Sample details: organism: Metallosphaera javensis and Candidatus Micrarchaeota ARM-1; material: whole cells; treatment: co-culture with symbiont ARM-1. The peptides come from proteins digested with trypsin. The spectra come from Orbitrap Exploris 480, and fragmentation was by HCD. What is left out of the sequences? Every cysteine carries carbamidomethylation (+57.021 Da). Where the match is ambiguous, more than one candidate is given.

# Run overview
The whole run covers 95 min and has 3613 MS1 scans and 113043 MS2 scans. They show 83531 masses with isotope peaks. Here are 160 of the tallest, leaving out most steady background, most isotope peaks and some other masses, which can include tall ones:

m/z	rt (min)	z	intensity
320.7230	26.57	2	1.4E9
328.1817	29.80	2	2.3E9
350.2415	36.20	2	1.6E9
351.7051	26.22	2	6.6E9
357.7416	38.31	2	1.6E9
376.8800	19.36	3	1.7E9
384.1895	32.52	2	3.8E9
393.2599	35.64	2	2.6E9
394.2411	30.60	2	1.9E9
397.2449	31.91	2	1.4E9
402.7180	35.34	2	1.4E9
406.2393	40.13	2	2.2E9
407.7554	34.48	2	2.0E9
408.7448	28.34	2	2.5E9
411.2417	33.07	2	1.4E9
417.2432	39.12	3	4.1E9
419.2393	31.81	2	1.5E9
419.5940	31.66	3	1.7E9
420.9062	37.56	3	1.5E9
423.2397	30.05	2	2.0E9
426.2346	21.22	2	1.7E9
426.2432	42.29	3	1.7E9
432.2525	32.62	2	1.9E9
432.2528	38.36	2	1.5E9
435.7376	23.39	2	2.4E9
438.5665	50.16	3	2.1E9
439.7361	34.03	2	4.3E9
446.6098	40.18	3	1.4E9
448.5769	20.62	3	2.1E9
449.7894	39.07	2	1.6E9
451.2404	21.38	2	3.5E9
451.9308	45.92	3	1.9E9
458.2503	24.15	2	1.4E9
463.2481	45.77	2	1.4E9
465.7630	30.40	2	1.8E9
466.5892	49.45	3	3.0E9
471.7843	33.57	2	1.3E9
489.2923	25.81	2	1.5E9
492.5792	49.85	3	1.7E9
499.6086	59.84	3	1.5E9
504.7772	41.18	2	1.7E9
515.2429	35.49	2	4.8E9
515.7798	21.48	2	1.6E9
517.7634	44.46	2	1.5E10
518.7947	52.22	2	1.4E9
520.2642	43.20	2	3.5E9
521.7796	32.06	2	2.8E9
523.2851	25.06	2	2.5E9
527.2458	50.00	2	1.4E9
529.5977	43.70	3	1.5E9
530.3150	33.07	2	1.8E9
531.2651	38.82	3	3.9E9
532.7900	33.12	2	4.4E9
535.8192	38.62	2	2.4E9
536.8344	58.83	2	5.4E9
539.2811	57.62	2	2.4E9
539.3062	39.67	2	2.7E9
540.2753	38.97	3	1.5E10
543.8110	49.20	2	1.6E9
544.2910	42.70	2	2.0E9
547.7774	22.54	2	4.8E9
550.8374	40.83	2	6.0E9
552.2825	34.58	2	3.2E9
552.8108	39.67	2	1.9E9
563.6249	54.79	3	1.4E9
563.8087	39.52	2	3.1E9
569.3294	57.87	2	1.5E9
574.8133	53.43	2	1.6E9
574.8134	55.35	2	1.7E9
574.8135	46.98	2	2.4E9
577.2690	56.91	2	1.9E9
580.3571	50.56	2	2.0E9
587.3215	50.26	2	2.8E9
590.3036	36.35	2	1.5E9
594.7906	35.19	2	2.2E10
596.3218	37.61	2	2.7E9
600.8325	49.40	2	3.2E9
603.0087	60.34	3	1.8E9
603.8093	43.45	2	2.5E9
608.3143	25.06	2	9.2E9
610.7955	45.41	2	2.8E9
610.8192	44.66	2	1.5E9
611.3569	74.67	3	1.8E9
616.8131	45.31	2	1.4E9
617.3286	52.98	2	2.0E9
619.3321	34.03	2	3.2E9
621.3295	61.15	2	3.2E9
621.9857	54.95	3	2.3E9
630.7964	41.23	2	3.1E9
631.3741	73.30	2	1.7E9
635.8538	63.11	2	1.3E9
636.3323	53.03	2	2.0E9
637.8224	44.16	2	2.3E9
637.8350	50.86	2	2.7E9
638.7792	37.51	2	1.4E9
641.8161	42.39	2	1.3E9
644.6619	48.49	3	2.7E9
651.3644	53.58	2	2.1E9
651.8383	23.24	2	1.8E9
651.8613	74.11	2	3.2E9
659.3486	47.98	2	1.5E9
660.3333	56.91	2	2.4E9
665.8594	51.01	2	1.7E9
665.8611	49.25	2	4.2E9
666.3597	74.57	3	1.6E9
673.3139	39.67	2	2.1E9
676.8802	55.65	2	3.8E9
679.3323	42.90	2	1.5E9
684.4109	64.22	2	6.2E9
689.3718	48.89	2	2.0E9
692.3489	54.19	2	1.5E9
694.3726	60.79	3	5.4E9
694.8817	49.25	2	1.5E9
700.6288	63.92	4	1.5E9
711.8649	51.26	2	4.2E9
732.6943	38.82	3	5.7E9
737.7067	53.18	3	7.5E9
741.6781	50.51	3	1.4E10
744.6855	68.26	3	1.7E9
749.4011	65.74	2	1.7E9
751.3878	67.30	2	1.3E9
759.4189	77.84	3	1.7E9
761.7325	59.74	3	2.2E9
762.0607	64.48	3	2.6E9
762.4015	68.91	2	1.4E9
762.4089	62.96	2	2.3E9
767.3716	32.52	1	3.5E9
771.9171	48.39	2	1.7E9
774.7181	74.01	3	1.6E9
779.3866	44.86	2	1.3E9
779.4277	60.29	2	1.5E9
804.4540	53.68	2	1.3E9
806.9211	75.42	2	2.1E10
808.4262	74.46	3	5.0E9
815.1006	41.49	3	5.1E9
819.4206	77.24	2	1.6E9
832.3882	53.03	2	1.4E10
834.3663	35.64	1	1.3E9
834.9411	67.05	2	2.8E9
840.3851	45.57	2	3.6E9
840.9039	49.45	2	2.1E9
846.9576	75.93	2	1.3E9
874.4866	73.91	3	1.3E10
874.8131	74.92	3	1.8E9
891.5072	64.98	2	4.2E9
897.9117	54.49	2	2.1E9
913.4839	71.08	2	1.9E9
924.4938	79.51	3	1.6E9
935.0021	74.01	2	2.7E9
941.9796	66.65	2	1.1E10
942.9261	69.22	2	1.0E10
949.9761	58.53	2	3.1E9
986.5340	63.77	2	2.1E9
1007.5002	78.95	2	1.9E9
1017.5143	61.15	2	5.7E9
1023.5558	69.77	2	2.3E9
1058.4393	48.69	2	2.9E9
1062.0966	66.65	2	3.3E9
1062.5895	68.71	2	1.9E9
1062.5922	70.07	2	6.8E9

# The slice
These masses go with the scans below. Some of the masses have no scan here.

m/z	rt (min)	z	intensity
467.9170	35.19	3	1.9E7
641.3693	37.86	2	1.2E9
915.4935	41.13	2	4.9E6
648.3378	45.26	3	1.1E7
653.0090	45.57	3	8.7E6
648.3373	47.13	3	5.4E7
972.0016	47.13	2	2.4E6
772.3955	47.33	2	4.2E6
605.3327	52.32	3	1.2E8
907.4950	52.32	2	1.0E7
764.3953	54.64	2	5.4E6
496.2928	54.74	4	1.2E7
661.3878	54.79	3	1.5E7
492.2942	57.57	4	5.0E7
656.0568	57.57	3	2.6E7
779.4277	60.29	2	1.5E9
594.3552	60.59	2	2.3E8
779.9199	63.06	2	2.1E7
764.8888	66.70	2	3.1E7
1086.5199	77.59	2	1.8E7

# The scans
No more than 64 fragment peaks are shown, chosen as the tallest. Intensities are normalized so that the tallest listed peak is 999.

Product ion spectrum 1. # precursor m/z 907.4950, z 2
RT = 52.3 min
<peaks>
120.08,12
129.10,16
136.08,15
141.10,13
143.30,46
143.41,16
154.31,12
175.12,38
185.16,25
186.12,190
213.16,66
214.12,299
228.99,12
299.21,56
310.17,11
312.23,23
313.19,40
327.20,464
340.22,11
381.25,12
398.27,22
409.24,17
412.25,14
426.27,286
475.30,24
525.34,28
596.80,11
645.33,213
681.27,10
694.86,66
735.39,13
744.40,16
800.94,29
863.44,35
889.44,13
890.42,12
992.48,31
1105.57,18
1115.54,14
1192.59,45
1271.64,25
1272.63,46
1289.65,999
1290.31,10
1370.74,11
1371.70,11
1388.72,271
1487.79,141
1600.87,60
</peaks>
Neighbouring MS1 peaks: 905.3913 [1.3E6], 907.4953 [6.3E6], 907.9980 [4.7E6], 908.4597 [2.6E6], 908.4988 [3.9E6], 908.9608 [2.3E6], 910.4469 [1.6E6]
Peptide: NVLVVPSLEQMESAK[+14.0157]R
Confidence in the match: 85%
Runners-up: something else - 15%
Fragment ions:
<peaks>
120.08,12 unassigned
129.10,16 unassigned
136.08,15 unassigned
141.10,13 unassigned
143.30,46 unassigned
143.41,16 unassigned
154.31,12 unassigned
175.12,38 y1
185.16,25 int(VL-CO)
186.12,190 a2
213.16,66 int(VL)
214.12,299 b2
228.99,12 unassigned
299.21,56 a3
310.17,11 b3-NH3
312.23,23 int(VLV)
313.19,40 unassigned
327.20,464 b3
340.22,11 unassigned
381.25,12 unassigned
398.27,22 a4
409.24,17 b4-NH3
412.25,14 unassigned
426.27,286 b4
475.30,24 y4
525.34,28 b5
596.80,11 y10²⁺
645.33,213 y11²⁺
681.27,10 unassigned
694.86,66 y12²⁺
735.39,13 y6
744.40,16 y13²⁺
800.94,29 y14²⁺
863.44,35 y7
889.44,13 unassigned
890.42,12 unassigned
992.48,31 y8
1105.57,18 y9
1115.54,14 unassigned
1192.59,45 y10
1271.64,25 y11-H2O
1272.63,46 y11-NH3
1289.65,999 y11
1290.31,10 unassigned
1370.74,11 unassigned
1371.70,11 y12-NH3
1388.72,271 y12
1487.79,141 y13
1600.87,60 y14
</peaks>

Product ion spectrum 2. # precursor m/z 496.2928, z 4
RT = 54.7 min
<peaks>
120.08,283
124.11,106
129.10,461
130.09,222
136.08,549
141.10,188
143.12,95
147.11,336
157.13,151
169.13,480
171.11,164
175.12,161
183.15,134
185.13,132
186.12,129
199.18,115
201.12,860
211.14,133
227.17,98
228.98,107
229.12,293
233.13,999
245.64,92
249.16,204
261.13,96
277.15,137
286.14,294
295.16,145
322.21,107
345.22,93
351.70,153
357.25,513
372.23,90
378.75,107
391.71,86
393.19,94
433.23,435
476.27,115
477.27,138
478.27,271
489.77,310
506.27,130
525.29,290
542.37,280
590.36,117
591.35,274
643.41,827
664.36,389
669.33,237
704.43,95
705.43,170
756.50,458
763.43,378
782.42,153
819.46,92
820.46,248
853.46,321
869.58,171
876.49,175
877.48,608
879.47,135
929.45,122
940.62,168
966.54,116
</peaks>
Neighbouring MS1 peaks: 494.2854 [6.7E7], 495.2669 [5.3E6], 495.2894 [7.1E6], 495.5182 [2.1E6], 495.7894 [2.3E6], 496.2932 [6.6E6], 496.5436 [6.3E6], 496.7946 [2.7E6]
Peptide: M[+15.9949]IPSHAIYLALLTGKPIK
Confidence in the match: 99%
Fragment ions:
<peaks>
120.08,283 unassigned
124.11,106 unassigned
129.10,461 y1-H2O
130.09,222 y1-NH3
136.08,549 Imm-Y
141.10,188 unassigned
143.12,95 unassigned
147.11,336 y1
157.13,151 unassigned
169.13,480 unassigned
171.11,164 unassigned
175.12,161 unassigned
183.15,134 unassigned
185.13,132 unassigned
186.12,129 unassigned
199.18,115 unassigned
201.12,860 unassigned
211.14,133 unassigned
227.17,98 unassigned
228.98,107 unassigned
229.12,293 unassigned
233.13,999 a2
245.64,92 unassigned
249.16,204 unassigned
261.13,96 b2
277.15,137 unassigned
286.14,294 unassigned
295.16,145 unassigned
322.21,107 y6²⁺
345.22,93 unassigned
351.70,153 unassigned
357.25,513 y3
372.23,90 unassigned
378.75,107 y7²⁺
391.71,86 unassigned
393.19,94 int(PSHA)
433.23,435 unassigned
476.27,115 unassigned
477.27,138 unassigned
478.27,271 unassigned
489.77,310 unassigned
506.27,130 int(PSHAI)
525.29,290 unassigned
542.37,280 y5
590.36,117 unassigned
591.35,274 unassigned
643.41,827 y6
664.36,389 unassigned
669.33,237 int(PSHAIY)
704.43,95 unassigned
705.43,170 unassigned
756.50,458 y7
763.43,378 unassigned
782.42,153 unassigned
819.46,92 unassigned
820.46,248 unassigned
853.46,321 unassigned
869.58,171 y8
876.49,175 unassigned
877.48,608 unassigned
879.47,135 unassigned
929.45,122 unassigned
940.62,168 y9
966.54,116 unassigned
</peaks>

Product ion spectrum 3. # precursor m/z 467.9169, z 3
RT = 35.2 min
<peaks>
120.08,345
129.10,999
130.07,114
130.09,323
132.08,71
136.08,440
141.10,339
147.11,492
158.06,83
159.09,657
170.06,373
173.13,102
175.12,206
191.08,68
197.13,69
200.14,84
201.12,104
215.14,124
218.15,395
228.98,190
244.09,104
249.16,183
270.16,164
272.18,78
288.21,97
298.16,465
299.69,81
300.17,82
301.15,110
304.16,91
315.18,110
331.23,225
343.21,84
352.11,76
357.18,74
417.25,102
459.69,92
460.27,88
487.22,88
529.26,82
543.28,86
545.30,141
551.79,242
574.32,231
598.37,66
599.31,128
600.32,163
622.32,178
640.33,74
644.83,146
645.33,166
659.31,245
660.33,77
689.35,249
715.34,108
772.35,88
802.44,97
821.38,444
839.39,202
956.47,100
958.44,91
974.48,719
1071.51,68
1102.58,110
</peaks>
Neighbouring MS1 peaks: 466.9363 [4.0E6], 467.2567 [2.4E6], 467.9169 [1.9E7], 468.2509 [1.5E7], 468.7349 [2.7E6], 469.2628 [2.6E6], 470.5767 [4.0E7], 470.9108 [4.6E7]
Peptide: IWKGDLDNELAK
Confidence in the match: 99%
Fragment ions:
<peaks>
120.08,345 unassigned
129.10,999 y1-H2O
130.07,114 unassigned
130.09,323 y1-NH3
132.08,71 unassigned
136.08,440 unassigned
141.10,339 unassigned
147.11,492 y1
158.06,83 unassigned
159.09,657 Imm-W
170.06,373 unassigned
173.13,102 unassigned
175.12,206 unassigned
191.08,68 unassigned
197.13,69 unassigned
200.14,84 y2-H2O
201.12,104 y2-NH3
215.14,124 unassigned
218.15,395 y2
228.98,190 unassigned
244.09,104 unassigned
249.16,183 unassigned
270.16,164 unassigned
272.18,78 a2
288.21,97 unassigned
298.16,465 unassigned
299.69,81 unassigned
300.17,82 b2
301.15,110 int(KGD)
304.16,91 unassigned
315.18,110 unassigned
331.23,225 y3
343.21,84 unassigned
352.11,76 unassigned
357.18,74 int(NEL)
417.25,102 unassigned
459.69,92 unassigned
460.27,88 y4
487.22,88 unassigned
529.26,82 unassigned
543.28,86 y10-NH3²⁺
545.30,141 unassigned
551.79,242 y10²⁺
574.32,231 y5
598.37,66 unassigned
599.31,128 unassigned
600.32,163 b5
622.32,178 unassigned
640.33,74 unassigned
644.83,146 y11²⁺
645.33,166 y11²⁺ iso1
659.31,245 unassigned
660.33,77 unassigned
689.35,249 y6
715.34,108 unassigned
772.35,88 unassigned
802.44,97 y7
821.38,444 unassigned
839.39,202 unassigned
956.47,100 y9-H2O
958.44,91 unassigned
974.48,719 y9
1071.51,68 b9
1102.58,110 y10
</peaks>

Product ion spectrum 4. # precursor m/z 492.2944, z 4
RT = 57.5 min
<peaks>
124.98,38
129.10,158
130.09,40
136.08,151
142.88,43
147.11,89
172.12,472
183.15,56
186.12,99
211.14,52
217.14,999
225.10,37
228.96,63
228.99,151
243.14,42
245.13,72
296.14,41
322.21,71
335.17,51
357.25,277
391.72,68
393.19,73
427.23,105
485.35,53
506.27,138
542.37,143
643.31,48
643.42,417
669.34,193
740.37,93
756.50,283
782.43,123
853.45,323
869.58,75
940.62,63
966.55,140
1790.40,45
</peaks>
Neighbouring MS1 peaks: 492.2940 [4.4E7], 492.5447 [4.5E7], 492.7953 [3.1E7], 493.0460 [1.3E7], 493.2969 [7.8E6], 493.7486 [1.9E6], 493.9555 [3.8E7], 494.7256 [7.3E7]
Against scan 2, this peptide measures about 15.99 Da lighter. The peaks in common include scan 2's y1, y3, y5, y6, y6²⁺, y7, y8 and y9. Shifted by that mass: that scan's b2 to 245.13.
Peptide: MIPSHAIYLALLTGKPIK
Confidence in the match: 99%
Fragment ions:
<peaks>
124.98,38 unassigned
129.10,158 y1-H2O
130.09,40 y1-NH3
136.08,151 Imm-Y
142.88,43 unassigned
147.11,89 y1
172.12,472 unassigned
183.15,56 int(IP-CO)
186.12,99 int(GK)
211.14,52 int(IP)
217.14,999 a2
225.10,37 int(SH)
228.96,63 unassigned
228.99,151 unassigned
243.14,42 unassigned
245.13,72 b2
296.14,41 int(SHA)
322.21,71 y6²⁺
335.17,51 unassigned
357.25,277 y3
391.72,68 unassigned
393.19,73 unassigned
427.23,105 unassigned
485.35,53 y4
506.27,138 int(PSHAI)
542.37,143 y5
643.31,48 unassigned
643.42,417 y6
669.34,193 int(PSHAIY)
740.37,93 unassigned
756.50,283 y7
782.43,123 unassigned
853.45,323 unassigned
869.58,75 y8
940.62,63 y9
966.55,140 unassigned
1790.40,45 unassigned
</peaks>

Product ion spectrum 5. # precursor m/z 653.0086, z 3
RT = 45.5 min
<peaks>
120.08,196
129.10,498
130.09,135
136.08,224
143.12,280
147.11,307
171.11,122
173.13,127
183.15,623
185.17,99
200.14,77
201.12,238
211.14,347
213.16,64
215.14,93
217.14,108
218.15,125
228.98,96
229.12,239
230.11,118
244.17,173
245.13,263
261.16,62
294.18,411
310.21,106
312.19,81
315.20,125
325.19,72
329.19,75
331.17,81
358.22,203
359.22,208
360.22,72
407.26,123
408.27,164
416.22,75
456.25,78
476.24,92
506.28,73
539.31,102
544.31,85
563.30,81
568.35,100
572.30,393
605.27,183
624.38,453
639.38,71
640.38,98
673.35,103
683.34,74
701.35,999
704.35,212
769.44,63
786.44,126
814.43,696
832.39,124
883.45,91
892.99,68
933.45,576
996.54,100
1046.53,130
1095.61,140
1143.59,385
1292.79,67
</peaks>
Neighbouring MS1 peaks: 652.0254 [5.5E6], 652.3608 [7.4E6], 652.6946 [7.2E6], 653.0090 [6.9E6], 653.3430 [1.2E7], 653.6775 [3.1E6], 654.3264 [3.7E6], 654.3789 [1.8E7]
Peptide: VKGDGTE[+14.0157]IPITQVEEEAK
Confidence in the match: 50%
Runners-up: VKGD[+14.0157]GTEIPITQVEEEAK - 25%; VK[+14.0157]GDGTEIPITQVEEEAK - 15%; something else - 10%
The peaks do not settle the modification site.
Fragment ions (top candidate):
<peaks>
120.08,196 unassigned
129.10,498 y1-H2O
130.09,135 y1-NH3
136.08,224 unassigned
143.12,280 unassigned
147.11,307 y1
171.11,122 unassigned
173.13,127 unassigned
183.15,623 unassigned
185.17,99 unassigned
200.14,77 y2-H2O
201.12,238 y2-NH3
211.14,347 b2-NH3
213.16,64 unassigned
215.14,93 int(IT)
217.14,108 unassigned
218.15,125 y2
228.98,96 unassigned
229.12,239 int(VE)
230.11,118 int(TQ)
244.17,173 unassigned
245.13,263 unassigned
261.16,62 unassigned
294.18,411 unassigned
310.21,106 unassigned
312.19,81 unassigned
315.20,125 unassigned
325.19,72 unassigned
329.19,75 y3-H2O
331.17,81 unassigned
358.22,203 unassigned
359.22,208 unassigned
360.22,72 unassigned
407.26,123 unassigned
408.27,164 unassigned
416.22,75 unassigned
456.25,78 b9²⁺
476.24,92 y4
506.28,73 unassigned
539.31,102 unassigned
544.31,85 unassigned
563.30,81 y10-H2O²⁺
568.35,100 unassigned
572.30,393 y10²⁺
605.27,183 y5
624.38,453 unassigned
639.38,71 unassigned
640.38,98 unassigned
673.35,103 a7
683.34,74 b7-H2O
701.35,999 b7
704.35,212 y6
769.44,63 unassigned
786.44,126 a8
814.43,696 b8
832.39,124 y7
883.45,91 unassigned
892.99,68 unassigned
933.45,576 y8
996.54,100 unassigned
1046.53,130 y9
1095.61,140 unassigned
1143.59,385 y10
1292.79,67 unassigned
</peaks>

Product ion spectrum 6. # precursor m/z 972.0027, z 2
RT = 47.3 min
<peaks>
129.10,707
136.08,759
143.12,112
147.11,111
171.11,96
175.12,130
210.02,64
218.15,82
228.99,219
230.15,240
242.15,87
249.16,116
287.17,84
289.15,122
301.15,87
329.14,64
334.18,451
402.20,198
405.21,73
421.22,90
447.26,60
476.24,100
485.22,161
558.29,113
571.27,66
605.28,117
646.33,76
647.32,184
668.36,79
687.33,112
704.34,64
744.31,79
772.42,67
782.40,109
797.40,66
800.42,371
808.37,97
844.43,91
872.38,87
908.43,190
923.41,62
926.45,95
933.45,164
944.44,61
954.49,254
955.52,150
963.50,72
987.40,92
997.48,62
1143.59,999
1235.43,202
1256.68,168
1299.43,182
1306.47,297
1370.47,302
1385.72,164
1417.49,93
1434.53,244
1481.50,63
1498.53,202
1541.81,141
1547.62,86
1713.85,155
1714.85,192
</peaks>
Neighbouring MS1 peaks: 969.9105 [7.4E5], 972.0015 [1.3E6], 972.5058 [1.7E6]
Peptide: VKGDGTEIPITQVEEEAK
Confidence in the match: 99%
Fragment ions:
<peaks>
129.10,707 y1-H2O
136.08,759 unassigned
143.12,112 unassigned
147.11,111 y1
171.11,96 unassigned
175.12,130 unassigned
210.02,64 unassigned
218.15,82 y2
228.99,219 unassigned
230.15,240 unassigned
242.15,87 unassigned
249.16,116 unassigned
287.17,84 unassigned
289.15,122 unassigned
301.15,87 int(KGD)
329.14,64 unassigned
334.18,451 unassigned
402.20,198 unassigned
405.21,73 unassigned
421.22,90 unassigned
447.26,60 unassigned
476.24,100 y4
485.22,161 unassigned
558.29,113 b6
571.27,66 unassigned
605.28,117 y5
646.33,76 unassigned
647.32,184 unassigned
668.36,79 int(PITQVE)
687.33,112 b7
704.34,64 y6
744.31,79 unassigned
772.42,67 a8
782.40,109 b8-H2O
797.40,66 unassigned
800.42,371 b8
808.37,97 unassigned
844.43,91 unassigned
872.38,87 unassigned
908.43,190 unassigned
923.41,62 unassigned
926.45,95 unassigned
933.45,164 y8
944.44,61 unassigned
954.49,254 unassigned
955.52,150 unassigned
963.50,72 prec-NH3²⁺
987.40,92 unassigned
997.48,62 unassigned
1143.59,999 y10
1235.43,202 unassigned
1256.68,168 y11
1299.43,182 unassigned
1306.47,297 unassigned
1370.47,302 unassigned
1385.72,164 y12
1417.49,93 unassigned
1434.53,244 unassigned
1481.50,63 unassigned
1498.53,202 unassigned
1541.81,141 unassigned
1547.62,86 unassigned
1713.85,155 unassigned
1714.85,192 unassigned
</peaks>

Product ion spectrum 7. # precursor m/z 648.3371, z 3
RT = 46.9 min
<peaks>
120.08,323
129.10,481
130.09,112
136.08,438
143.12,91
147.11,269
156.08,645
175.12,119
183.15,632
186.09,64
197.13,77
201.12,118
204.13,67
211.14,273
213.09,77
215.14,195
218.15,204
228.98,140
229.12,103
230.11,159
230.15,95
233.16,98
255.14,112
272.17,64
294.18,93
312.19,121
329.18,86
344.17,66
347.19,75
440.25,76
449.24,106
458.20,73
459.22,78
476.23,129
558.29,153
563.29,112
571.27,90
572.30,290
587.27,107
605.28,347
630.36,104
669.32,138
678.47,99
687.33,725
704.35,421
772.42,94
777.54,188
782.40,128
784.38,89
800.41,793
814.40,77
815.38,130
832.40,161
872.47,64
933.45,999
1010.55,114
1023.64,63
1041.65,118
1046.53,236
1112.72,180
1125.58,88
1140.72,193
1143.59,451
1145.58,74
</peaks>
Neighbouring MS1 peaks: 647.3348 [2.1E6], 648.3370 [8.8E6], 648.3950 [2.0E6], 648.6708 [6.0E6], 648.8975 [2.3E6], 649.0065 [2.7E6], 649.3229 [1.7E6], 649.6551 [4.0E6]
The same neutral mass as scan 6, at another charge and at about the same time. Recurring here: that scan's b8, y1, y2, y4, y5, y6, y8 and y10.
Peptide: VKGDGTEIPITQVEEEAK
Confidence in the match: 99%
Fragment ions:
<peaks>
120.08,323 unassigned
129.10,481 y1-H2O
130.09,112 y1-NH3
136.08,438 unassigned
143.12,91 unassigned
147.11,269 y1
156.08,645 unassigned
175.12,119 unassigned
183.15,632 unassigned
186.09,64 unassigned
197.13,77 int(IT-H2O)
201.12,118 y2-NH3
204.13,67 unassigned
211.14,273 b2-NH3
213.09,77 unassigned
215.14,195 int(IT)
218.15,204 y2
228.98,140 unassigned
229.12,103 int(VE)
230.11,159 int(TQ)
230.15,95 unassigned
233.16,98 unassigned
255.14,112 unassigned
272.17,64 unassigned
294.18,93 int(PIT-H2O)
312.19,121 int(PIT)
329.18,86 y3-H2O
344.17,66 b7²⁺
347.19,75 y3
440.25,76 int(PITQ)
449.24,106 b9²⁺
458.20,73 unassigned
459.22,78 unassigned
476.23,129 y4
558.29,153 unassigned
563.29,112 y10-H2O²⁺
571.27,90 unassigned
572.30,290 y10²⁺
587.27,107 y5-H2O
605.28,347 y5
630.36,104 unassigned
669.32,138 b7-H2O
678.47,99 unassigned
687.33,725 b7
704.35,421 y6
772.42,94 a8
777.54,188 unassigned
782.40,128 b8-H2O
784.38,89 unassigned
800.41,793 b8
814.40,77 y7-H2O
815.38,130 y7-NH3
832.40,161 y7
872.47,64 unassigned
933.45,999 y8
1010.55,114 b10
1023.64,63 unassigned
1041.65,118 unassigned
1046.53,236 y9
1112.72,180 unassigned
1125.58,88 y10-H2O
1140.72,193 unassigned
1143.59,451 y10
1145.58,74 unassigned
</peaks>

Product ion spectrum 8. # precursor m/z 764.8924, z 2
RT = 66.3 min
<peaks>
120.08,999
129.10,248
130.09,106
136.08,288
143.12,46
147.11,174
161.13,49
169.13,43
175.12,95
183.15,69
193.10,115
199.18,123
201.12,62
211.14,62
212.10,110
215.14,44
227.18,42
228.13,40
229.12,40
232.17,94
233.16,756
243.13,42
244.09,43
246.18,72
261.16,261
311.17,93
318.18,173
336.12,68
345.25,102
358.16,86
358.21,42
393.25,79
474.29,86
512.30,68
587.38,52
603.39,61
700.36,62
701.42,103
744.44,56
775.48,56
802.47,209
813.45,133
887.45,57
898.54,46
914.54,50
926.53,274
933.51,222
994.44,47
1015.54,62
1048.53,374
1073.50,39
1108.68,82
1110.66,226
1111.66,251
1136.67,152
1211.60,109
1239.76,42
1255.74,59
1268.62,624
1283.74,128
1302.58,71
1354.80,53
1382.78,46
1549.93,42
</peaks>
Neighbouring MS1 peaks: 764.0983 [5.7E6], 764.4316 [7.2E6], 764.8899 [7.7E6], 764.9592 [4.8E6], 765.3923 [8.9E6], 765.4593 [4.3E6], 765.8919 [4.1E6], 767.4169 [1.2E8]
Peptide: unidentified

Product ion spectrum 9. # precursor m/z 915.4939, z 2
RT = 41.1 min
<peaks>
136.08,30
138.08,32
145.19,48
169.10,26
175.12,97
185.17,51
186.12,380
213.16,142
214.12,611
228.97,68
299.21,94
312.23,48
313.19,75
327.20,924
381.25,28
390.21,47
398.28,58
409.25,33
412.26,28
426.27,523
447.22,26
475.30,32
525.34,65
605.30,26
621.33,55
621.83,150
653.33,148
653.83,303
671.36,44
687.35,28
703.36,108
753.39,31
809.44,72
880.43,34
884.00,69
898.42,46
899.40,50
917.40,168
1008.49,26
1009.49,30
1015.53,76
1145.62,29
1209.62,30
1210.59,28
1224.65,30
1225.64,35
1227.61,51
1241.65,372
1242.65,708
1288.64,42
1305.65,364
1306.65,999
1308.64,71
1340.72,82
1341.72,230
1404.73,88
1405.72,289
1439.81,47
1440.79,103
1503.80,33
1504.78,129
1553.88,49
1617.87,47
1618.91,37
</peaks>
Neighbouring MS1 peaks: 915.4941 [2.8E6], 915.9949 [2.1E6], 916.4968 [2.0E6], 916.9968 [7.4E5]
Peptide: NVLVVPSLEQM[+15.9949]ESAK[+14.0157]R
Confidence in the match: 35%
Runners-up: something else - 65%
Fragment ions:
<peaks>
136.08,30 unassigned
138.08,32 unassigned
145.19,48 unassigned
169.10,26 unassigned
175.12,97 y1
185.17,51 unassigned
186.12,380 a2
213.16,142 unassigned
214.12,611 b2
228.97,68 unassigned
299.21,94 a3
312.23,48 int(VLV)
313.19,75 unassigned
327.20,924 b3
381.25,28 unassigned
390.21,47 unassigned
398.28,58 a4
409.25,33 b4-NH3
412.26,28 unassigned
426.27,523 b4
447.22,26 unassigned
475.30,32 y4
525.34,65 b5
605.30,26 unassigned
621.33,55 y11-CH4SO²⁺
621.83,150 unassigned
653.33,148 y11²⁺
653.83,303 unassigned
671.36,44 unassigned
687.35,28 unassigned
703.36,108 unassigned
753.39,31 unassigned
809.44,72 unassigned
880.43,34 unassigned
884.00,69 unassigned
898.42,46 unassigned
899.40,50 unassigned
917.40,168 unassigned
1008.49,26 y8
1009.49,30 y8 iso1
1015.53,76 unassigned
1145.62,29 unassigned
1209.62,30 b11-NH3
1210.59,28 unassigned
1224.65,30 unassigned
1225.64,35 unassigned
1227.61,51 unassigned
1241.65,372 y11-CH4SO
1242.65,708 unassigned
1288.64,42 unassigned
1305.65,364 y11
1306.65,999 unassigned
1308.64,71 unassigned
1340.72,82 y12-CH4SO
1341.72,230 unassigned
1404.73,88 y12
1405.72,289 unassigned
1439.81,47 unassigned
1440.79,103 unassigned
1503.80,33 y13
1504.78,129 unassigned
1553.88,49 unassigned
1617.87,47 unassigned
1618.91,37 unassigned
</peaks>

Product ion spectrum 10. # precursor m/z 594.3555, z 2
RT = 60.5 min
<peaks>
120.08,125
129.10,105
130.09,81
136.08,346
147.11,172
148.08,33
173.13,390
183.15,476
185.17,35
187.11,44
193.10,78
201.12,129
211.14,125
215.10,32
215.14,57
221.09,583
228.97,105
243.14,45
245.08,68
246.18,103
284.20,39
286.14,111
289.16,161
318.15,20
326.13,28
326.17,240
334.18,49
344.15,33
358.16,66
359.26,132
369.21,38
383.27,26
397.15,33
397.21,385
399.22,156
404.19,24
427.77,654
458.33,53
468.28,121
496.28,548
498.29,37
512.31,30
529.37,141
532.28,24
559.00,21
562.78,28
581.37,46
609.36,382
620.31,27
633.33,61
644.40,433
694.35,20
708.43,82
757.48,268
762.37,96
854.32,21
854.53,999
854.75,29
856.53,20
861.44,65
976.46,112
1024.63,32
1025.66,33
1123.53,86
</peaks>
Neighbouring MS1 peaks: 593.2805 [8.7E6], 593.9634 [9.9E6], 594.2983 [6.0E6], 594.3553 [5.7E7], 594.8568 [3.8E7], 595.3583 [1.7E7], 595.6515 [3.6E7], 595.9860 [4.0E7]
Peptide: YGIPIDAVIVK
Confidence in the match: 99%
Fragment ions:
<peaks>
120.08,125 unassigned
129.10,105 y1-H2O
130.09,81 y1-NH3
136.08,346 Imm-Y
147.11,172 y1
148.08,33 unassigned
173.13,390 unassigned
183.15,476 int(IP-CO)
185.17,35 unassigned
187.11,44 unassigned
193.10,78 a2
201.12,129 unassigned
211.14,125 int(IP)
215.10,32 unassigned
215.14,57 unassigned
221.09,583 b2
228.97,105 unassigned
243.14,45 unassigned
245.08,68 unassigned
246.18,103 y2
284.20,39 int(AVI)
286.14,111 int(DAV)
289.16,161 unassigned
318.15,20 unassigned
326.13,28 unassigned
326.17,240 int(PID)
334.18,49 b3
344.15,33 unassigned
358.16,66 unassigned
359.26,132 y3
369.21,38 unassigned
383.27,26 int(AVIV)
397.15,33 unassigned
397.21,385 int(PIDA)
399.22,156 int(IDAV)
404.19,24 unassigned
427.77,654 y8²⁺
458.33,53 y4
468.28,121 unassigned
496.28,548 int(PIDAV)
498.29,37 unassigned
512.31,30 unassigned
529.37,141 y5
532.28,24 unassigned
559.00,21 unassigned
562.78,28 unassigned
581.37,46 unassigned
609.36,382 int(PIDAVI)
620.31,27 unassigned
633.33,61 unassigned
644.40,433 y6
694.35,20 unassigned
708.43,82 unassigned
757.48,268 y7
762.37,96 unassigned
854.32,21 unassigned
854.53,999 y8
854.75,29 unassigned
856.53,20 unassigned
861.44,65 unassigned
976.46,112 unassigned
1024.63,32 y10
1025.66,33 unassigned
1123.53,86 unassigned
</peaks>

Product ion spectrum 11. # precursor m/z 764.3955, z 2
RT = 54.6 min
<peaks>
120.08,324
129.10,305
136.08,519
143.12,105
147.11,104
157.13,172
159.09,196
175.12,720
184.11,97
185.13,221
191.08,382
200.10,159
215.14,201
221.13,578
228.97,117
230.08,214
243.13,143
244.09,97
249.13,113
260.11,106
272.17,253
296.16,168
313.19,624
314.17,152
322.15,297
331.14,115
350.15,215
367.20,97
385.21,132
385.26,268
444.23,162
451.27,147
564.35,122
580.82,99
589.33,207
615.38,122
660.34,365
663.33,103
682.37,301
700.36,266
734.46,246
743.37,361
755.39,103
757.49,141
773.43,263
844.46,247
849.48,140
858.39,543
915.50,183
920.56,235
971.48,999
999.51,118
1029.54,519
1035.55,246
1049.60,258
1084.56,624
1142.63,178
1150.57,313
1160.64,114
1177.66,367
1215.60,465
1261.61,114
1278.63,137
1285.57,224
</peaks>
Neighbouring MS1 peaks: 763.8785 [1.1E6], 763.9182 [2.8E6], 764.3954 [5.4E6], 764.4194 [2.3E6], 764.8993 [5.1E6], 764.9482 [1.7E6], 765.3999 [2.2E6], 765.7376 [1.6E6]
Peptide: LAQMILDNEDLPR
Confidence in the match: 99%
Fragment ions:
<peaks>
120.08,324 unassigned
129.10,305 unassigned
136.08,519 unassigned
143.12,105 unassigned
147.11,104 unassigned
157.13,172 a2
159.09,196 unassigned
175.12,720 y1
184.11,97 unassigned
185.13,221 b2
191.08,382 unassigned
200.10,159 unassigned
215.14,201 unassigned
221.13,578 unassigned
228.97,117 unassigned
230.08,214 unassigned
243.13,143 unassigned
244.09,97 unassigned
249.13,113 unassigned
260.11,106 unassigned
272.17,253 y2
296.16,168 b3-NH3
313.19,624 b3
314.17,152 unassigned
322.15,297 unassigned
331.14,115 int(AQM)
350.15,215 unassigned
367.20,97 unassigned
385.21,132 unassigned
385.26,268 y3
444.23,162 b4
451.27,147 unassigned
564.35,122 unassigned
580.82,99 unassigned
589.33,207 unassigned
615.38,122 unassigned
660.34,365 unassigned
663.33,103 y11-H2O²⁺
682.37,301 unassigned
700.36,266 unassigned
734.46,246 unassigned
743.37,361 y6
755.39,103 prec-H2O²⁺
757.49,141 unassigned
773.43,263 unassigned
844.46,247 unassigned
849.48,140 unassigned
858.39,543 y7
915.50,183 unassigned
920.56,235 unassigned
971.48,999 y8
999.51,118 unassigned
1029.54,519 unassigned
1035.55,246 unassigned
1049.60,258 unassigned
1084.56,624 y9
1142.63,178 unassigned
1150.57,313 unassigned
1160.64,114 unassigned
1177.66,367 unassigned
1215.60,465 y10
1261.61,114 unassigned
1278.63,137 unassigned
1285.57,224 unassigned
</peaks>

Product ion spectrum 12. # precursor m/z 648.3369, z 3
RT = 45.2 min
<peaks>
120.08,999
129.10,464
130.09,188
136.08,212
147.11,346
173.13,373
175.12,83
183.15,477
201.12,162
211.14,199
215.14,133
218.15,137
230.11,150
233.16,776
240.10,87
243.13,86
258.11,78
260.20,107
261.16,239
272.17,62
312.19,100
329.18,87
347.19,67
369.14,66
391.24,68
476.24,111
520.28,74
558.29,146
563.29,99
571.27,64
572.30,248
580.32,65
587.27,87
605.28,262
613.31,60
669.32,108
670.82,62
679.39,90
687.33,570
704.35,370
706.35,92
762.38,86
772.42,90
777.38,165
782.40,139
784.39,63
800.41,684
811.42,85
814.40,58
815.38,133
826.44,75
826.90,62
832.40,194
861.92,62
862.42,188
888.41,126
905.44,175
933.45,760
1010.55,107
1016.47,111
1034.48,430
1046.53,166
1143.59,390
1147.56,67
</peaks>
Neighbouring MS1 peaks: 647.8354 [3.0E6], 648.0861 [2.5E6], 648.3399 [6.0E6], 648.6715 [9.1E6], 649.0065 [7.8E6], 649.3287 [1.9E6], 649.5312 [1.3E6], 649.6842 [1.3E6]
The same precursor as scan 7, but 2 min earlier. Shared peaks include that scan's y4, y5, y6, y7, y8, y9, y10 and y10²⁺.
Peptide: VKGDGTEIPITQVEEEAK
Confidence in the match: 99%
Fragment ions:
<peaks>
120.08,999 unassigned
129.10,464 y1-H2O
130.09,188 y1-NH3
136.08,212 unassigned
147.11,346 y1
173.13,373 unassigned
175.12,83 unassigned
183.15,477 unassigned
201.12,162 y2-NH3
211.14,199 b2-NH3
215.14,133 int(IT)
218.15,137 y2
230.11,150 int(TQ)
233.16,776 unassigned
240.10,87 unassigned
243.13,86 int(EI)
258.11,78 unassigned
260.20,107 unassigned
261.16,239 unassigned
272.17,62 unassigned
312.19,100 int(PIT)
329.18,87 y3-H2O
347.19,67 y3
369.14,66 unassigned
391.24,68 unassigned
476.24,111 y4
520.28,74 unassigned
558.29,146 b6
563.29,99 y10-H2O²⁺
571.27,64 unassigned
572.30,248 y10²⁺
580.32,65 unassigned
587.27,87 y5-H2O
605.28,262 y5
613.31,60 unassigned
669.32,108 b7-H2O
670.82,62 unassigned
679.39,90 unassigned
687.33,570 b7
704.35,370 y6
706.35,92 unassigned
762.38,86 unassigned
772.42,90 a8
777.38,165 unassigned
782.40,139 b8-H2O
784.39,63 unassigned
800.41,684 b8
811.42,85 unassigned
814.40,58 y7-H2O
815.38,133 y7-NH3
826.44,75 unassigned
826.90,62 unassigned
832.40,194 y7
861.92,62 unassigned
862.42,188 unassigned
888.41,126 unassigned
905.44,175 unassigned
933.45,760 y8
1010.55,107 b10
1016.47,111 unassigned
1034.48,430 unassigned
1046.53,166 y9
1143.59,390 y10
1147.56,67 unassigned
</peaks>

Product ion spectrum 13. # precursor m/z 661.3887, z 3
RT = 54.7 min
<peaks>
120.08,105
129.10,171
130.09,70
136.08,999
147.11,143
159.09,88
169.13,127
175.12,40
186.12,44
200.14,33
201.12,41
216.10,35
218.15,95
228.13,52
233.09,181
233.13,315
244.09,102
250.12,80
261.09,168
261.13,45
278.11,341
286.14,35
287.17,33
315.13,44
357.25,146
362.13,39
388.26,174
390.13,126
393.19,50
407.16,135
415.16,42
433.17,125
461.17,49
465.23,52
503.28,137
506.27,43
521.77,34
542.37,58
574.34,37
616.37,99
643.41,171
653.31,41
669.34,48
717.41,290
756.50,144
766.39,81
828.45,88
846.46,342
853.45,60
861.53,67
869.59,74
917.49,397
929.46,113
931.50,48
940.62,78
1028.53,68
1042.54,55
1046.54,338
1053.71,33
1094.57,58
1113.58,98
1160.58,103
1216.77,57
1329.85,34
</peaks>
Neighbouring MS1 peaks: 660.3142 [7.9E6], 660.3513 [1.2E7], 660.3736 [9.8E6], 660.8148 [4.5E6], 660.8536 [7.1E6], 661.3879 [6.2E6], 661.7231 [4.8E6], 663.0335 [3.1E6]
Same neutral mass as scan 2, at another charge and at about the same time. The peaks in common include that scan's b2, y1, y3, y5, y6, y7, y8 and y9.
Peptide: M[+15.9949]IPSHAIYLALLTGKPIK
Confidence in the match: 99%
Fragment ions:
<peaks>
120.08,105 unassigned
129.10,171 y1-H2O
130.09,70 y1-NH3
136.08,999 Imm-Y
147.11,143 y1
159.09,88 unassigned
169.13,127 unassigned
175.12,40 unassigned
186.12,44 unassigned
200.14,33 unassigned
201.12,41 unassigned
216.10,35 unassigned
218.15,95 unassigned
228.13,52 unassigned
233.09,181 unassigned
233.13,315 a2
244.09,102 unassigned
250.12,80 unassigned
261.09,168 unassigned
261.13,45 b2
278.11,341 unassigned
286.14,35 unassigned
287.17,33 int(TGK)
315.13,44 unassigned
357.25,146 y3
362.13,39 unassigned
388.26,174 unassigned
390.13,126 unassigned
393.19,50 int(PSHA)
407.16,135 unassigned
415.16,42 unassigned
433.17,125 unassigned
461.17,49 unassigned
465.23,52 b8²⁺
503.28,137 unassigned
506.27,43 int(PSHAI)
521.77,34 b9²⁺
542.37,58 y5
574.34,37 unassigned
616.37,99 unassigned
643.41,171 y6
653.31,41 b6
669.34,48 int(PSHAIY)
717.41,290 unassigned
756.50,144 y7
766.39,81 b7
828.45,88 unassigned
846.46,342 unassigned
853.45,60 unassigned
861.53,67 y16²⁺
869.59,74 y8
917.49,397 unassigned
929.46,113 b8
931.50,48 unassigned
940.62,78 y9
1028.53,68 unassigned
1042.54,55 b9
1046.54,338 unassigned
1053.71,33 y10
1094.57,58 unassigned
1113.58,98 b10
1160.58,103 unassigned
1216.77,57 y11
1329.85,34 y12
</peaks>

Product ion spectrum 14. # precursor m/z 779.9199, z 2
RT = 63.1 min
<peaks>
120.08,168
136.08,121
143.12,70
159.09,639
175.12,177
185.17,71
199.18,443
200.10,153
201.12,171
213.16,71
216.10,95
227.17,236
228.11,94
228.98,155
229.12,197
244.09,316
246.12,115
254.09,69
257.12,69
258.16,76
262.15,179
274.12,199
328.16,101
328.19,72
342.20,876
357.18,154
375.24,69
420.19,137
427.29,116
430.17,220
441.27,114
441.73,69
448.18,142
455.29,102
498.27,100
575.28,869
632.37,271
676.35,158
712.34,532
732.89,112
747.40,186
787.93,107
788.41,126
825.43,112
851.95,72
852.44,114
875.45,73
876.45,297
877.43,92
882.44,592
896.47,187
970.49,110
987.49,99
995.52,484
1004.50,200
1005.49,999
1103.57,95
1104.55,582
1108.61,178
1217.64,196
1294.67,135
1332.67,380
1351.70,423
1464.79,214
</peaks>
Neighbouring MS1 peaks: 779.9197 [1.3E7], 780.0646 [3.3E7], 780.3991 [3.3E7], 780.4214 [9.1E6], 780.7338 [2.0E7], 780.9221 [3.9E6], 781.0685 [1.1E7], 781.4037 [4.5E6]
Peptide: LLDLVEEN[+0.9840]SGLTVR
Confidence in the match: 99%
Fragment ions:
<peaks>
120.08,168 unassigned
136.08,121 unassigned
143.12,70 unassigned
159.09,639 unassigned
175.12,177 y1
185.17,71 unassigned
199.18,443 a2
200.10,153 unassigned
201.12,171 unassigned
213.16,71 unassigned
216.10,95 unassigned
227.17,236 b2
228.11,94 unassigned
228.98,155 unassigned
229.12,197 unassigned
244.09,316 unassigned
246.12,115 unassigned
254.09,69 unassigned
257.12,69 unassigned
258.16,76 unassigned
262.15,179 unassigned
274.12,199 unassigned
328.16,101 unassigned
328.19,72 unassigned
342.20,876 b3
357.18,154 unassigned
375.24,69 y3
420.19,137 unassigned
427.29,116 a4
430.17,220 unassigned
441.27,114 int(LDLV)
441.73,69 unassigned
448.18,142 unassigned
455.29,102 b4
498.27,100 unassigned
575.28,869 unassigned
632.37,271 y6
676.35,158 unassigned
712.34,532 unassigned
732.89,112 unassigned
747.40,186 y7
787.93,107 unassigned
788.41,126 unassigned
825.43,112 unassigned
851.95,72 unassigned
852.44,114 unassigned
875.45,73 unassigned
876.45,297 y8
877.43,92 unassigned
882.44,592 unassigned
896.47,187 unassigned
970.49,110 unassigned
987.49,99 unassigned
995.52,484 unassigned
1004.50,200 unassigned
1005.49,999 y9
1103.57,95 unassigned
1104.55,582 y10
1108.61,178 unassigned
1217.64,196 y11
1294.67,135 unassigned
1332.67,380 y12
1351.70,423 unassigned
1464.79,214 unassigned
</peaks>

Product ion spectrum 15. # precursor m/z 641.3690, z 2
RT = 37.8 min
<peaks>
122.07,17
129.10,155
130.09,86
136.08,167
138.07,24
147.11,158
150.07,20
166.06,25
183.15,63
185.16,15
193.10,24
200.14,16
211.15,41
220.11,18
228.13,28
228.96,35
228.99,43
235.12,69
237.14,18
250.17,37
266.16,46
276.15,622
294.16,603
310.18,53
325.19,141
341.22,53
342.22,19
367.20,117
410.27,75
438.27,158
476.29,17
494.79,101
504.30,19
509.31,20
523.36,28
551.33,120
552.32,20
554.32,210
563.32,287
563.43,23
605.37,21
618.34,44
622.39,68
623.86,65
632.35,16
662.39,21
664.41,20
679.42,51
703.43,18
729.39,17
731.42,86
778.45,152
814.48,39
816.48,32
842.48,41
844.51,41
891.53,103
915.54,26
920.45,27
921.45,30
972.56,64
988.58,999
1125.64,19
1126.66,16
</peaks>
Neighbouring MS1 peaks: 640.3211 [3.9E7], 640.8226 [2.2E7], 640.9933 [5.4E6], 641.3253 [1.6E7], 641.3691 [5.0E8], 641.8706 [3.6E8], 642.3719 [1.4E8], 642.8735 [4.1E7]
Peptide: no peptide assigned

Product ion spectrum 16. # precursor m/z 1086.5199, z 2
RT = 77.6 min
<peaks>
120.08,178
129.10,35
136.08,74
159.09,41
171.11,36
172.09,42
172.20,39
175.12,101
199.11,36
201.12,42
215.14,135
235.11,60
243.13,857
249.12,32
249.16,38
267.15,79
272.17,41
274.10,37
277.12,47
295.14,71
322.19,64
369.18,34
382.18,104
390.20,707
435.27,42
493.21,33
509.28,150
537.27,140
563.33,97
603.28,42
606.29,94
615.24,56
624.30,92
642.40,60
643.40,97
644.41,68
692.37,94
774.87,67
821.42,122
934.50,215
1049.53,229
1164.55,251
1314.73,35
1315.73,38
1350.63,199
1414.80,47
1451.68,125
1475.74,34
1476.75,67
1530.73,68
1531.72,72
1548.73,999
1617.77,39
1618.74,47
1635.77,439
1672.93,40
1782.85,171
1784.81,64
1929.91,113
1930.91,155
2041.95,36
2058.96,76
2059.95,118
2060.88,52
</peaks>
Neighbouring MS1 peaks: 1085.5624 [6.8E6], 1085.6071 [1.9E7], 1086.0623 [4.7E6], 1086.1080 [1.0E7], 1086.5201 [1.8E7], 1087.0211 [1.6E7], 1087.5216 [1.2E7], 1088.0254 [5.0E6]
Peptide: VE[+14.0157]FFSPTWDDIEEQIFR
Confidence in the match: 85%
Runners-up: something else - 15%
Fragment ions:
<peaks>
120.08,178 Imm-F
129.10,35 unassigned
136.08,74 unassigned
159.09,41 Imm-W
171.11,36 int(PT-CO)
172.09,42 unassigned
172.20,39 unassigned
175.12,101 y1
199.11,36 int(PT)
201.12,42 unassigned
215.14,135 a2
235.11,60 int(FS)
243.13,857 b2
249.12,32 unassigned
249.16,38 unassigned
267.15,79 int(FF-CO)
272.17,41 unassigned
274.10,37 unassigned
277.12,47 unassigned
295.14,71 int(FF)
322.19,64 y2
369.18,34 unassigned
382.18,104 int(FFS)
390.20,707 b3
435.27,42 y3
493.21,33 unassigned
509.28,150 a4
537.27,140 b4
563.33,97 y4
603.28,42 unassigned
606.29,94 b5-H2O
615.24,56 int(PTWDD)
624.30,92 b5
642.40,60 unassigned
643.40,97 unassigned
644.41,68 unassigned
692.37,94 y5
774.87,67 y12²⁺
821.42,122 y6
934.50,215 y7
1049.53,229 y8
1164.55,251 y9
1314.73,35 unassigned
1315.73,38 unassigned
1350.63,199 y10
1414.80,47 unassigned
1451.68,125 y11
1475.74,34 unassigned
1476.75,67 unassigned
1530.73,68 y12-H2O
1531.72,72 y12-NH3
1548.73,999 y12
1617.77,39 y13-H2O
1618.74,47 y13-NH3
1635.77,439 y13
1672.93,40 unassigned
1782.85,171 y14
1784.81,64 unassigned
1929.91,113 y15
1930.91,155 y15 iso1
2041.95,36 unassigned
2058.96,76 unassigned
2059.95,118 unassigned
2060.88,52 unassigned
</peaks>

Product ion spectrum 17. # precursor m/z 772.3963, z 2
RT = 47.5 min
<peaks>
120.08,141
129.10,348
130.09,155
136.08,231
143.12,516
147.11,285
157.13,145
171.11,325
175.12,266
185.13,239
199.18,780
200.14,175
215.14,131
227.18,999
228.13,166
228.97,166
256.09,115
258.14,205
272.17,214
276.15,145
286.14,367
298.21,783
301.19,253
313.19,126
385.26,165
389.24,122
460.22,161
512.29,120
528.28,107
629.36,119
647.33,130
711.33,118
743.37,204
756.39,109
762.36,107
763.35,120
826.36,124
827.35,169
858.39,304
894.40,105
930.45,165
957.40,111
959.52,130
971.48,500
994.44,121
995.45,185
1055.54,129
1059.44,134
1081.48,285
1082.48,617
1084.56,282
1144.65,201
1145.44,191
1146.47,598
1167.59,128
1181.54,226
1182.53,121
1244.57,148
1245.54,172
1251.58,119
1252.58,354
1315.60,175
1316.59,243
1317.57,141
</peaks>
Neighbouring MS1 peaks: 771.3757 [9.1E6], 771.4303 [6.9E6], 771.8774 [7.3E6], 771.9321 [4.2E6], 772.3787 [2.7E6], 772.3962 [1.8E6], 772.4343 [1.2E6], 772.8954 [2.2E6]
Compared with scan 11, the neutral mass is about 16.00 Da heavier. The peaks in common include that scan's b3, y1, y2, y3, y6, y7, y8 and y9.
Peptide: LAQM[+15.9949]ILDNEDLPR
Confidence in the match: 99%
Fragment ions:
<peaks>
120.08,141 unassigned
129.10,348 unassigned
130.09,155 unassigned
136.08,231 unassigned
143.12,516 unassigned
147.11,285 unassigned
157.13,145 a2
171.11,325 unassigned
175.12,266 y1
185.13,239 b2
199.18,780 unassigned
200.14,175 unassigned
215.14,131 unassigned
227.18,999 unassigned
228.13,166 unassigned
228.97,166 unassigned
256.09,115 unassigned
258.14,205 unassigned
272.17,214 y2
276.15,145 unassigned
286.14,367 unassigned
298.21,783 unassigned
301.19,253 unassigned
313.19,126 b3
385.26,165 y3
389.24,122 unassigned
460.22,161 b4
512.29,120 unassigned
528.28,107 unassigned
629.36,119 unassigned
647.33,130 unassigned
711.33,118 unassigned
743.37,204 y6
756.39,109 unassigned
762.36,107 unassigned
763.35,120 unassigned
826.36,124 unassigned
827.35,169 unassigned
858.39,304 y7
894.40,105 unassigned
930.45,165 unassigned
957.40,111 unassigned
959.52,130 unassigned
971.48,500 y8
994.44,121 unassigned
995.45,185 unassigned
1055.54,129 unassigned
1059.44,134 unassigned
1081.48,285 unassigned
1082.48,617 unassigned
1084.56,282 y9
1144.65,201 unassigned
1145.44,191 unassigned
1146.47,598 unassigned
1167.59,128 y10-CH4SO
1181.54,226 unassigned
1182.53,121 unassigned
1244.57,148 unassigned
1245.54,172 unassigned
1251.58,119 unassigned
1252.58,354 unassigned
1315.60,175 unassigned
1316.59,243 unassigned
1317.57,141 unassigned
</peaks>

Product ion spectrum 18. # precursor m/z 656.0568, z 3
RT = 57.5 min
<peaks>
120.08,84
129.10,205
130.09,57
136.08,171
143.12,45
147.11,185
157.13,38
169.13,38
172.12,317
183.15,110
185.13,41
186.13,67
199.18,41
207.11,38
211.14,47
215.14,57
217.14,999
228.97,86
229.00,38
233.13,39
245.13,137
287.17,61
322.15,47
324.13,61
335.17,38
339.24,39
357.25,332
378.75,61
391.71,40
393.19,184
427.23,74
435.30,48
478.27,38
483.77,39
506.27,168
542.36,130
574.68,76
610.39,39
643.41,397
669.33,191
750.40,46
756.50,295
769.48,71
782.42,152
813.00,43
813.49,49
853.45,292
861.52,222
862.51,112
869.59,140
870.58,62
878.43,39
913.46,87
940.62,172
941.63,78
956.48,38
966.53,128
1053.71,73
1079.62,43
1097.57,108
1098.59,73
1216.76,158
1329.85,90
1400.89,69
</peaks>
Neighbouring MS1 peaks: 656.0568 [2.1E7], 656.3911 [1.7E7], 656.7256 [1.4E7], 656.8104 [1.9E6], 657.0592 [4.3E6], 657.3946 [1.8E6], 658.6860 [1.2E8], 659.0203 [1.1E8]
The same neutral mass as scan 4, at another charge and at about the same time. The peaks in common include that scan's b2, y1, y3, y5, y6, y7, y8 and y9.
Peptide: MIPSHAIYLALLTGKPIK
Confidence in the match: 99%
Fragment ions:
<peaks>
120.08,84 unassigned
129.10,205 y1-H2O
130.09,57 y1-NH3
136.08,171 Imm-Y
143.12,45 unassigned
147.11,185 y1
157.13,38 int(AI-CO)
169.13,38 unassigned
172.12,317 unassigned
183.15,110 int(IP-CO)
185.13,41 int(AI)
186.13,67 int(GK)
199.18,41 unassigned
207.11,38 unassigned
211.14,47 int(IP)
215.14,57 int(LT)
217.14,999 a2
228.97,86 unassigned
229.00,38 unassigned
233.13,39 unassigned
245.13,137 b2
287.17,61 int(TGK)
322.15,47 int(PSH)
324.13,61 unassigned
335.17,38 unassigned
339.24,39 y3-H2O
357.25,332 y3
378.75,61 y7²⁺
391.71,40 unassigned
393.19,184 int(PSHA)
427.23,74 unassigned
435.30,48 y8²⁺
478.27,38 unassigned
483.77,39 unassigned
506.27,168 int(PSHAI)
542.36,130 y5
574.68,76 y16³⁺
610.39,39 unassigned
643.41,397 y6
669.33,191 int(PSHAIY)
750.40,46 b7
756.50,295 y7
769.48,71 y14²⁺
782.42,152 unassigned
813.00,43 y15²⁺
813.49,49 unassigned
853.45,292 unassigned
861.52,222 y16²⁺
862.51,112 unassigned
869.59,140 y8
870.58,62 unassigned
878.43,39 unassigned
913.46,87 b8
940.62,172 y9
941.63,78 unassigned
956.48,38 unassigned
966.53,128 unassigned
1053.71,73 y10
1079.62,43 unassigned
1097.57,108 b10
1098.59,73 unassigned
1216.76,158 y11
1329.85,90 y12
1400.89,69 y13
</peaks>

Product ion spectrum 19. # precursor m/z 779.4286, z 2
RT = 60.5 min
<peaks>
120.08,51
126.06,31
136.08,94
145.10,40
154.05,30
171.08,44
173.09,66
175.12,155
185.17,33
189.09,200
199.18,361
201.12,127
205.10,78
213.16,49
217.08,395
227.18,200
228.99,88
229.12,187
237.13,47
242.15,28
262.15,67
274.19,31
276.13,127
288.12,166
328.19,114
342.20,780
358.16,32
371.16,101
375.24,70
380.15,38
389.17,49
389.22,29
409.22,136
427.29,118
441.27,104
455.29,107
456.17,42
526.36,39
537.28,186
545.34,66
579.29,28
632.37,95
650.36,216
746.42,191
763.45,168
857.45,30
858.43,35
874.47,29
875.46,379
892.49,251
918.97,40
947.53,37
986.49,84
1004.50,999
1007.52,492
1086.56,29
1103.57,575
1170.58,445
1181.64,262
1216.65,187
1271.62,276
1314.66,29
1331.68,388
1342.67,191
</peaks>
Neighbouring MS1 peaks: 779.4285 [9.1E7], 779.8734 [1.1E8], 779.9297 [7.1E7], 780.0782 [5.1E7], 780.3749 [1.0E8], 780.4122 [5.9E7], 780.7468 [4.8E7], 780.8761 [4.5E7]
Against scan 14, the neutral mass is about 0.98 Da lighter. The peaks in common include that scan's b2, b3, b4, y1, y3 and y6. Moved by the same mass: that scan's y7 to 746.42, y8 to 875.46, y9 to 1004.50, y10 to 1103.57, y11 to 1216.65.
Peptide: LLDLVEENSGLTVR
Confidence in the match: 99%
Fragment ions:
<peaks>
120.08,51 unassigned
126.06,31 unassigned
136.08,94 unassigned
145.10,40 unassigned
154.05,30 unassigned
171.08,44 unassigned
173.09,66 unassigned
175.12,155 y1
185.17,33 int(LV-CO)
189.09,200 unassigned
199.18,361 a2
201.12,127 int(TV)
205.10,78 unassigned
213.16,49 int(LV)
217.08,395 unassigned
227.18,200 b2
228.99,88 unassigned
229.12,187 int(LD)
237.13,47 unassigned
242.15,28 unassigned
262.15,67 unassigned
274.19,31 y2
276.13,127 unassigned
288.12,166 unassigned
328.19,114 int(DLV)
342.20,780 b3
358.16,32 int(VEE)
371.16,101 unassigned
375.24,70 y3
380.15,38 unassigned
389.17,49 unassigned
389.22,29 unassigned
409.22,136 unassigned
427.29,118 a4
441.27,104 int(LDLV)
455.29,107 b4
456.17,42 unassigned
526.36,39 unassigned
537.28,186 unassigned
545.34,66 y5
579.29,28 unassigned
632.37,95 y6
650.36,216 unassigned
746.42,191 y7
763.45,168 unassigned
857.45,30 y8-H2O
858.43,35 y8-NH3
874.47,29 unassigned
875.46,379 y8
892.49,251 unassigned
918.97,40 unassigned
947.53,37 unassigned
986.49,84 y9-H2O
1004.50,999 y9
1007.52,492 unassigned
1086.56,29 unassigned
1103.57,575 y10
1170.58,445 unassigned
1181.64,262 unassigned
1216.65,187 y11
1271.62,276 unassigned
1314.66,29 y12-NH3
1331.68,388 y12
1342.67,191 unassigned
</peaks>

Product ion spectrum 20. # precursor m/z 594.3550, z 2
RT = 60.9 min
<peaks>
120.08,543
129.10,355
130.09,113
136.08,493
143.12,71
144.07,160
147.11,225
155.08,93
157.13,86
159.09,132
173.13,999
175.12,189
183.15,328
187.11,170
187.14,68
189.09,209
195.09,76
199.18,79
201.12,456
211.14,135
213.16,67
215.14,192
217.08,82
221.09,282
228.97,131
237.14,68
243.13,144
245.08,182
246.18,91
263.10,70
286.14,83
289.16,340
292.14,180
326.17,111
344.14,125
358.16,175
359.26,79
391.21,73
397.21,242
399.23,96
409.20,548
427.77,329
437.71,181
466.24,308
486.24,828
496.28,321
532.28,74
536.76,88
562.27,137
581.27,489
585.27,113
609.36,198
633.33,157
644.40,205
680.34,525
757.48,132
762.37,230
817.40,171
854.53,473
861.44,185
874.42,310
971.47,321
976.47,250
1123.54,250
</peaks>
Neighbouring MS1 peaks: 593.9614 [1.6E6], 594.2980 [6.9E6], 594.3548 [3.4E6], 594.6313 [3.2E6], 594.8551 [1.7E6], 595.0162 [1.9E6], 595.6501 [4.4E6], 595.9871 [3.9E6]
Same precursor as scan 10 and at about the same time. The peaks in common include that scan's b2, y1, y2, y3, y6, y7, y8 and y8²⁺.
Peptide: YGIPIDAVIVK
Confidence in the match: 99%
Fragment ions:
<peaks>
120.08,543 unassigned
129.10,355 y1-H2O
130.09,113 y1-NH3
136.08,493 Imm-Y
143.12,71 unassigned
144.07,160 unassigned
147.11,225 y1
155.08,93 unassigned
157.13,86 unassigned
159.09,132 unassigned
173.13,999 unassigned
175.12,189 unassigned
183.15,328 unassigned
187.11,170 unassigned
187.14,68 unassigned
189.09,209 unassigned
195.09,76 unassigned
199.18,79 unassigned
201.12,456 unassigned
211.14,135 unassigned
213.16,67 unassigned
215.14,192 unassigned
217.08,82 unassigned
221.09,282 b2
228.97,131 unassigned
237.14,68 unassigned
243.13,144 unassigned
245.08,182 unassigned
246.18,91 y2
263.10,70 unassigned
286.14,83 unassigned
289.16,340 unassigned
292.14,180 unassigned
326.17,111 unassigned
344.14,125 unassigned
358.16,175 unassigned
359.26,79 y3
391.21,73 unassigned
397.21,242 unassigned
399.23,96 unassigned
409.20,548 unassigned
427.77,329 y8²⁺
437.71,181 unassigned
466.24,308 unassigned
486.24,828 unassigned
496.28,321 unassigned
532.28,74 unassigned
536.76,88 unassigned
562.27,137 unassigned
581.27,489 unassigned
585.27,113 unassigned
609.36,198 unassigned
633.33,157 unassigned
644.40,205 y6
680.34,525 unassigned
757.48,132 y7
762.37,230 unassigned
817.40,171 unassigned
854.53,473 y8
861.44,185 unassigned
874.42,310 unassigned
971.47,321 unassigned
976.47,250 unassigned
1123.54,250 unassigned
</peaks>

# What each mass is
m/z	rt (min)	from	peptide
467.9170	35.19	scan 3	IWKGDLDNELAK
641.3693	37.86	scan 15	unassigned
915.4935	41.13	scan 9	NVLVVPSLEQM[+15.9949]ESAK[+14.0157]R (only a guess)
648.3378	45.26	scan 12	VKGDGTEIPITQVEEEAK
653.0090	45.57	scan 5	VKGDGTE[+14.0157]IPITQVEEEAK (site uncertain)
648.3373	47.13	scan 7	VKGDGTEIPITQVEEEAK
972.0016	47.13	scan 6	VKGDGTEIPITQVEEEAK
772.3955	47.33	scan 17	LAQM[+15.9949]ILDNEDLPR
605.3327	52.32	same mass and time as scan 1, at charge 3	NVLVVPSLEQMESAK[+14.0157]R
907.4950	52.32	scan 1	NVLVVPSLEQMESAK[+14.0157]R
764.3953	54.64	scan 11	LAQMILDNEDLPR
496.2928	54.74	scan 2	M[+15.9949]IPSHAIYLALLTGKPIK
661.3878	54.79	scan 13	M[+15.9949]IPSHAIYLALLTGKPIK
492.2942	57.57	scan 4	MIPSHAIYLALLTGKPIK
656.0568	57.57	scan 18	MIPSHAIYLALLTGKPIK
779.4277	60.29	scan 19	LLDLVEENSGLTVR
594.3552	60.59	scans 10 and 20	YGIPIDAVIVK
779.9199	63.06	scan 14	LLDLVEEN[+0.9840]SGLTVR
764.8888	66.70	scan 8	unassigned
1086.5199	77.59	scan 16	VE[+14.0157]FFSPTWDDIEEQIFR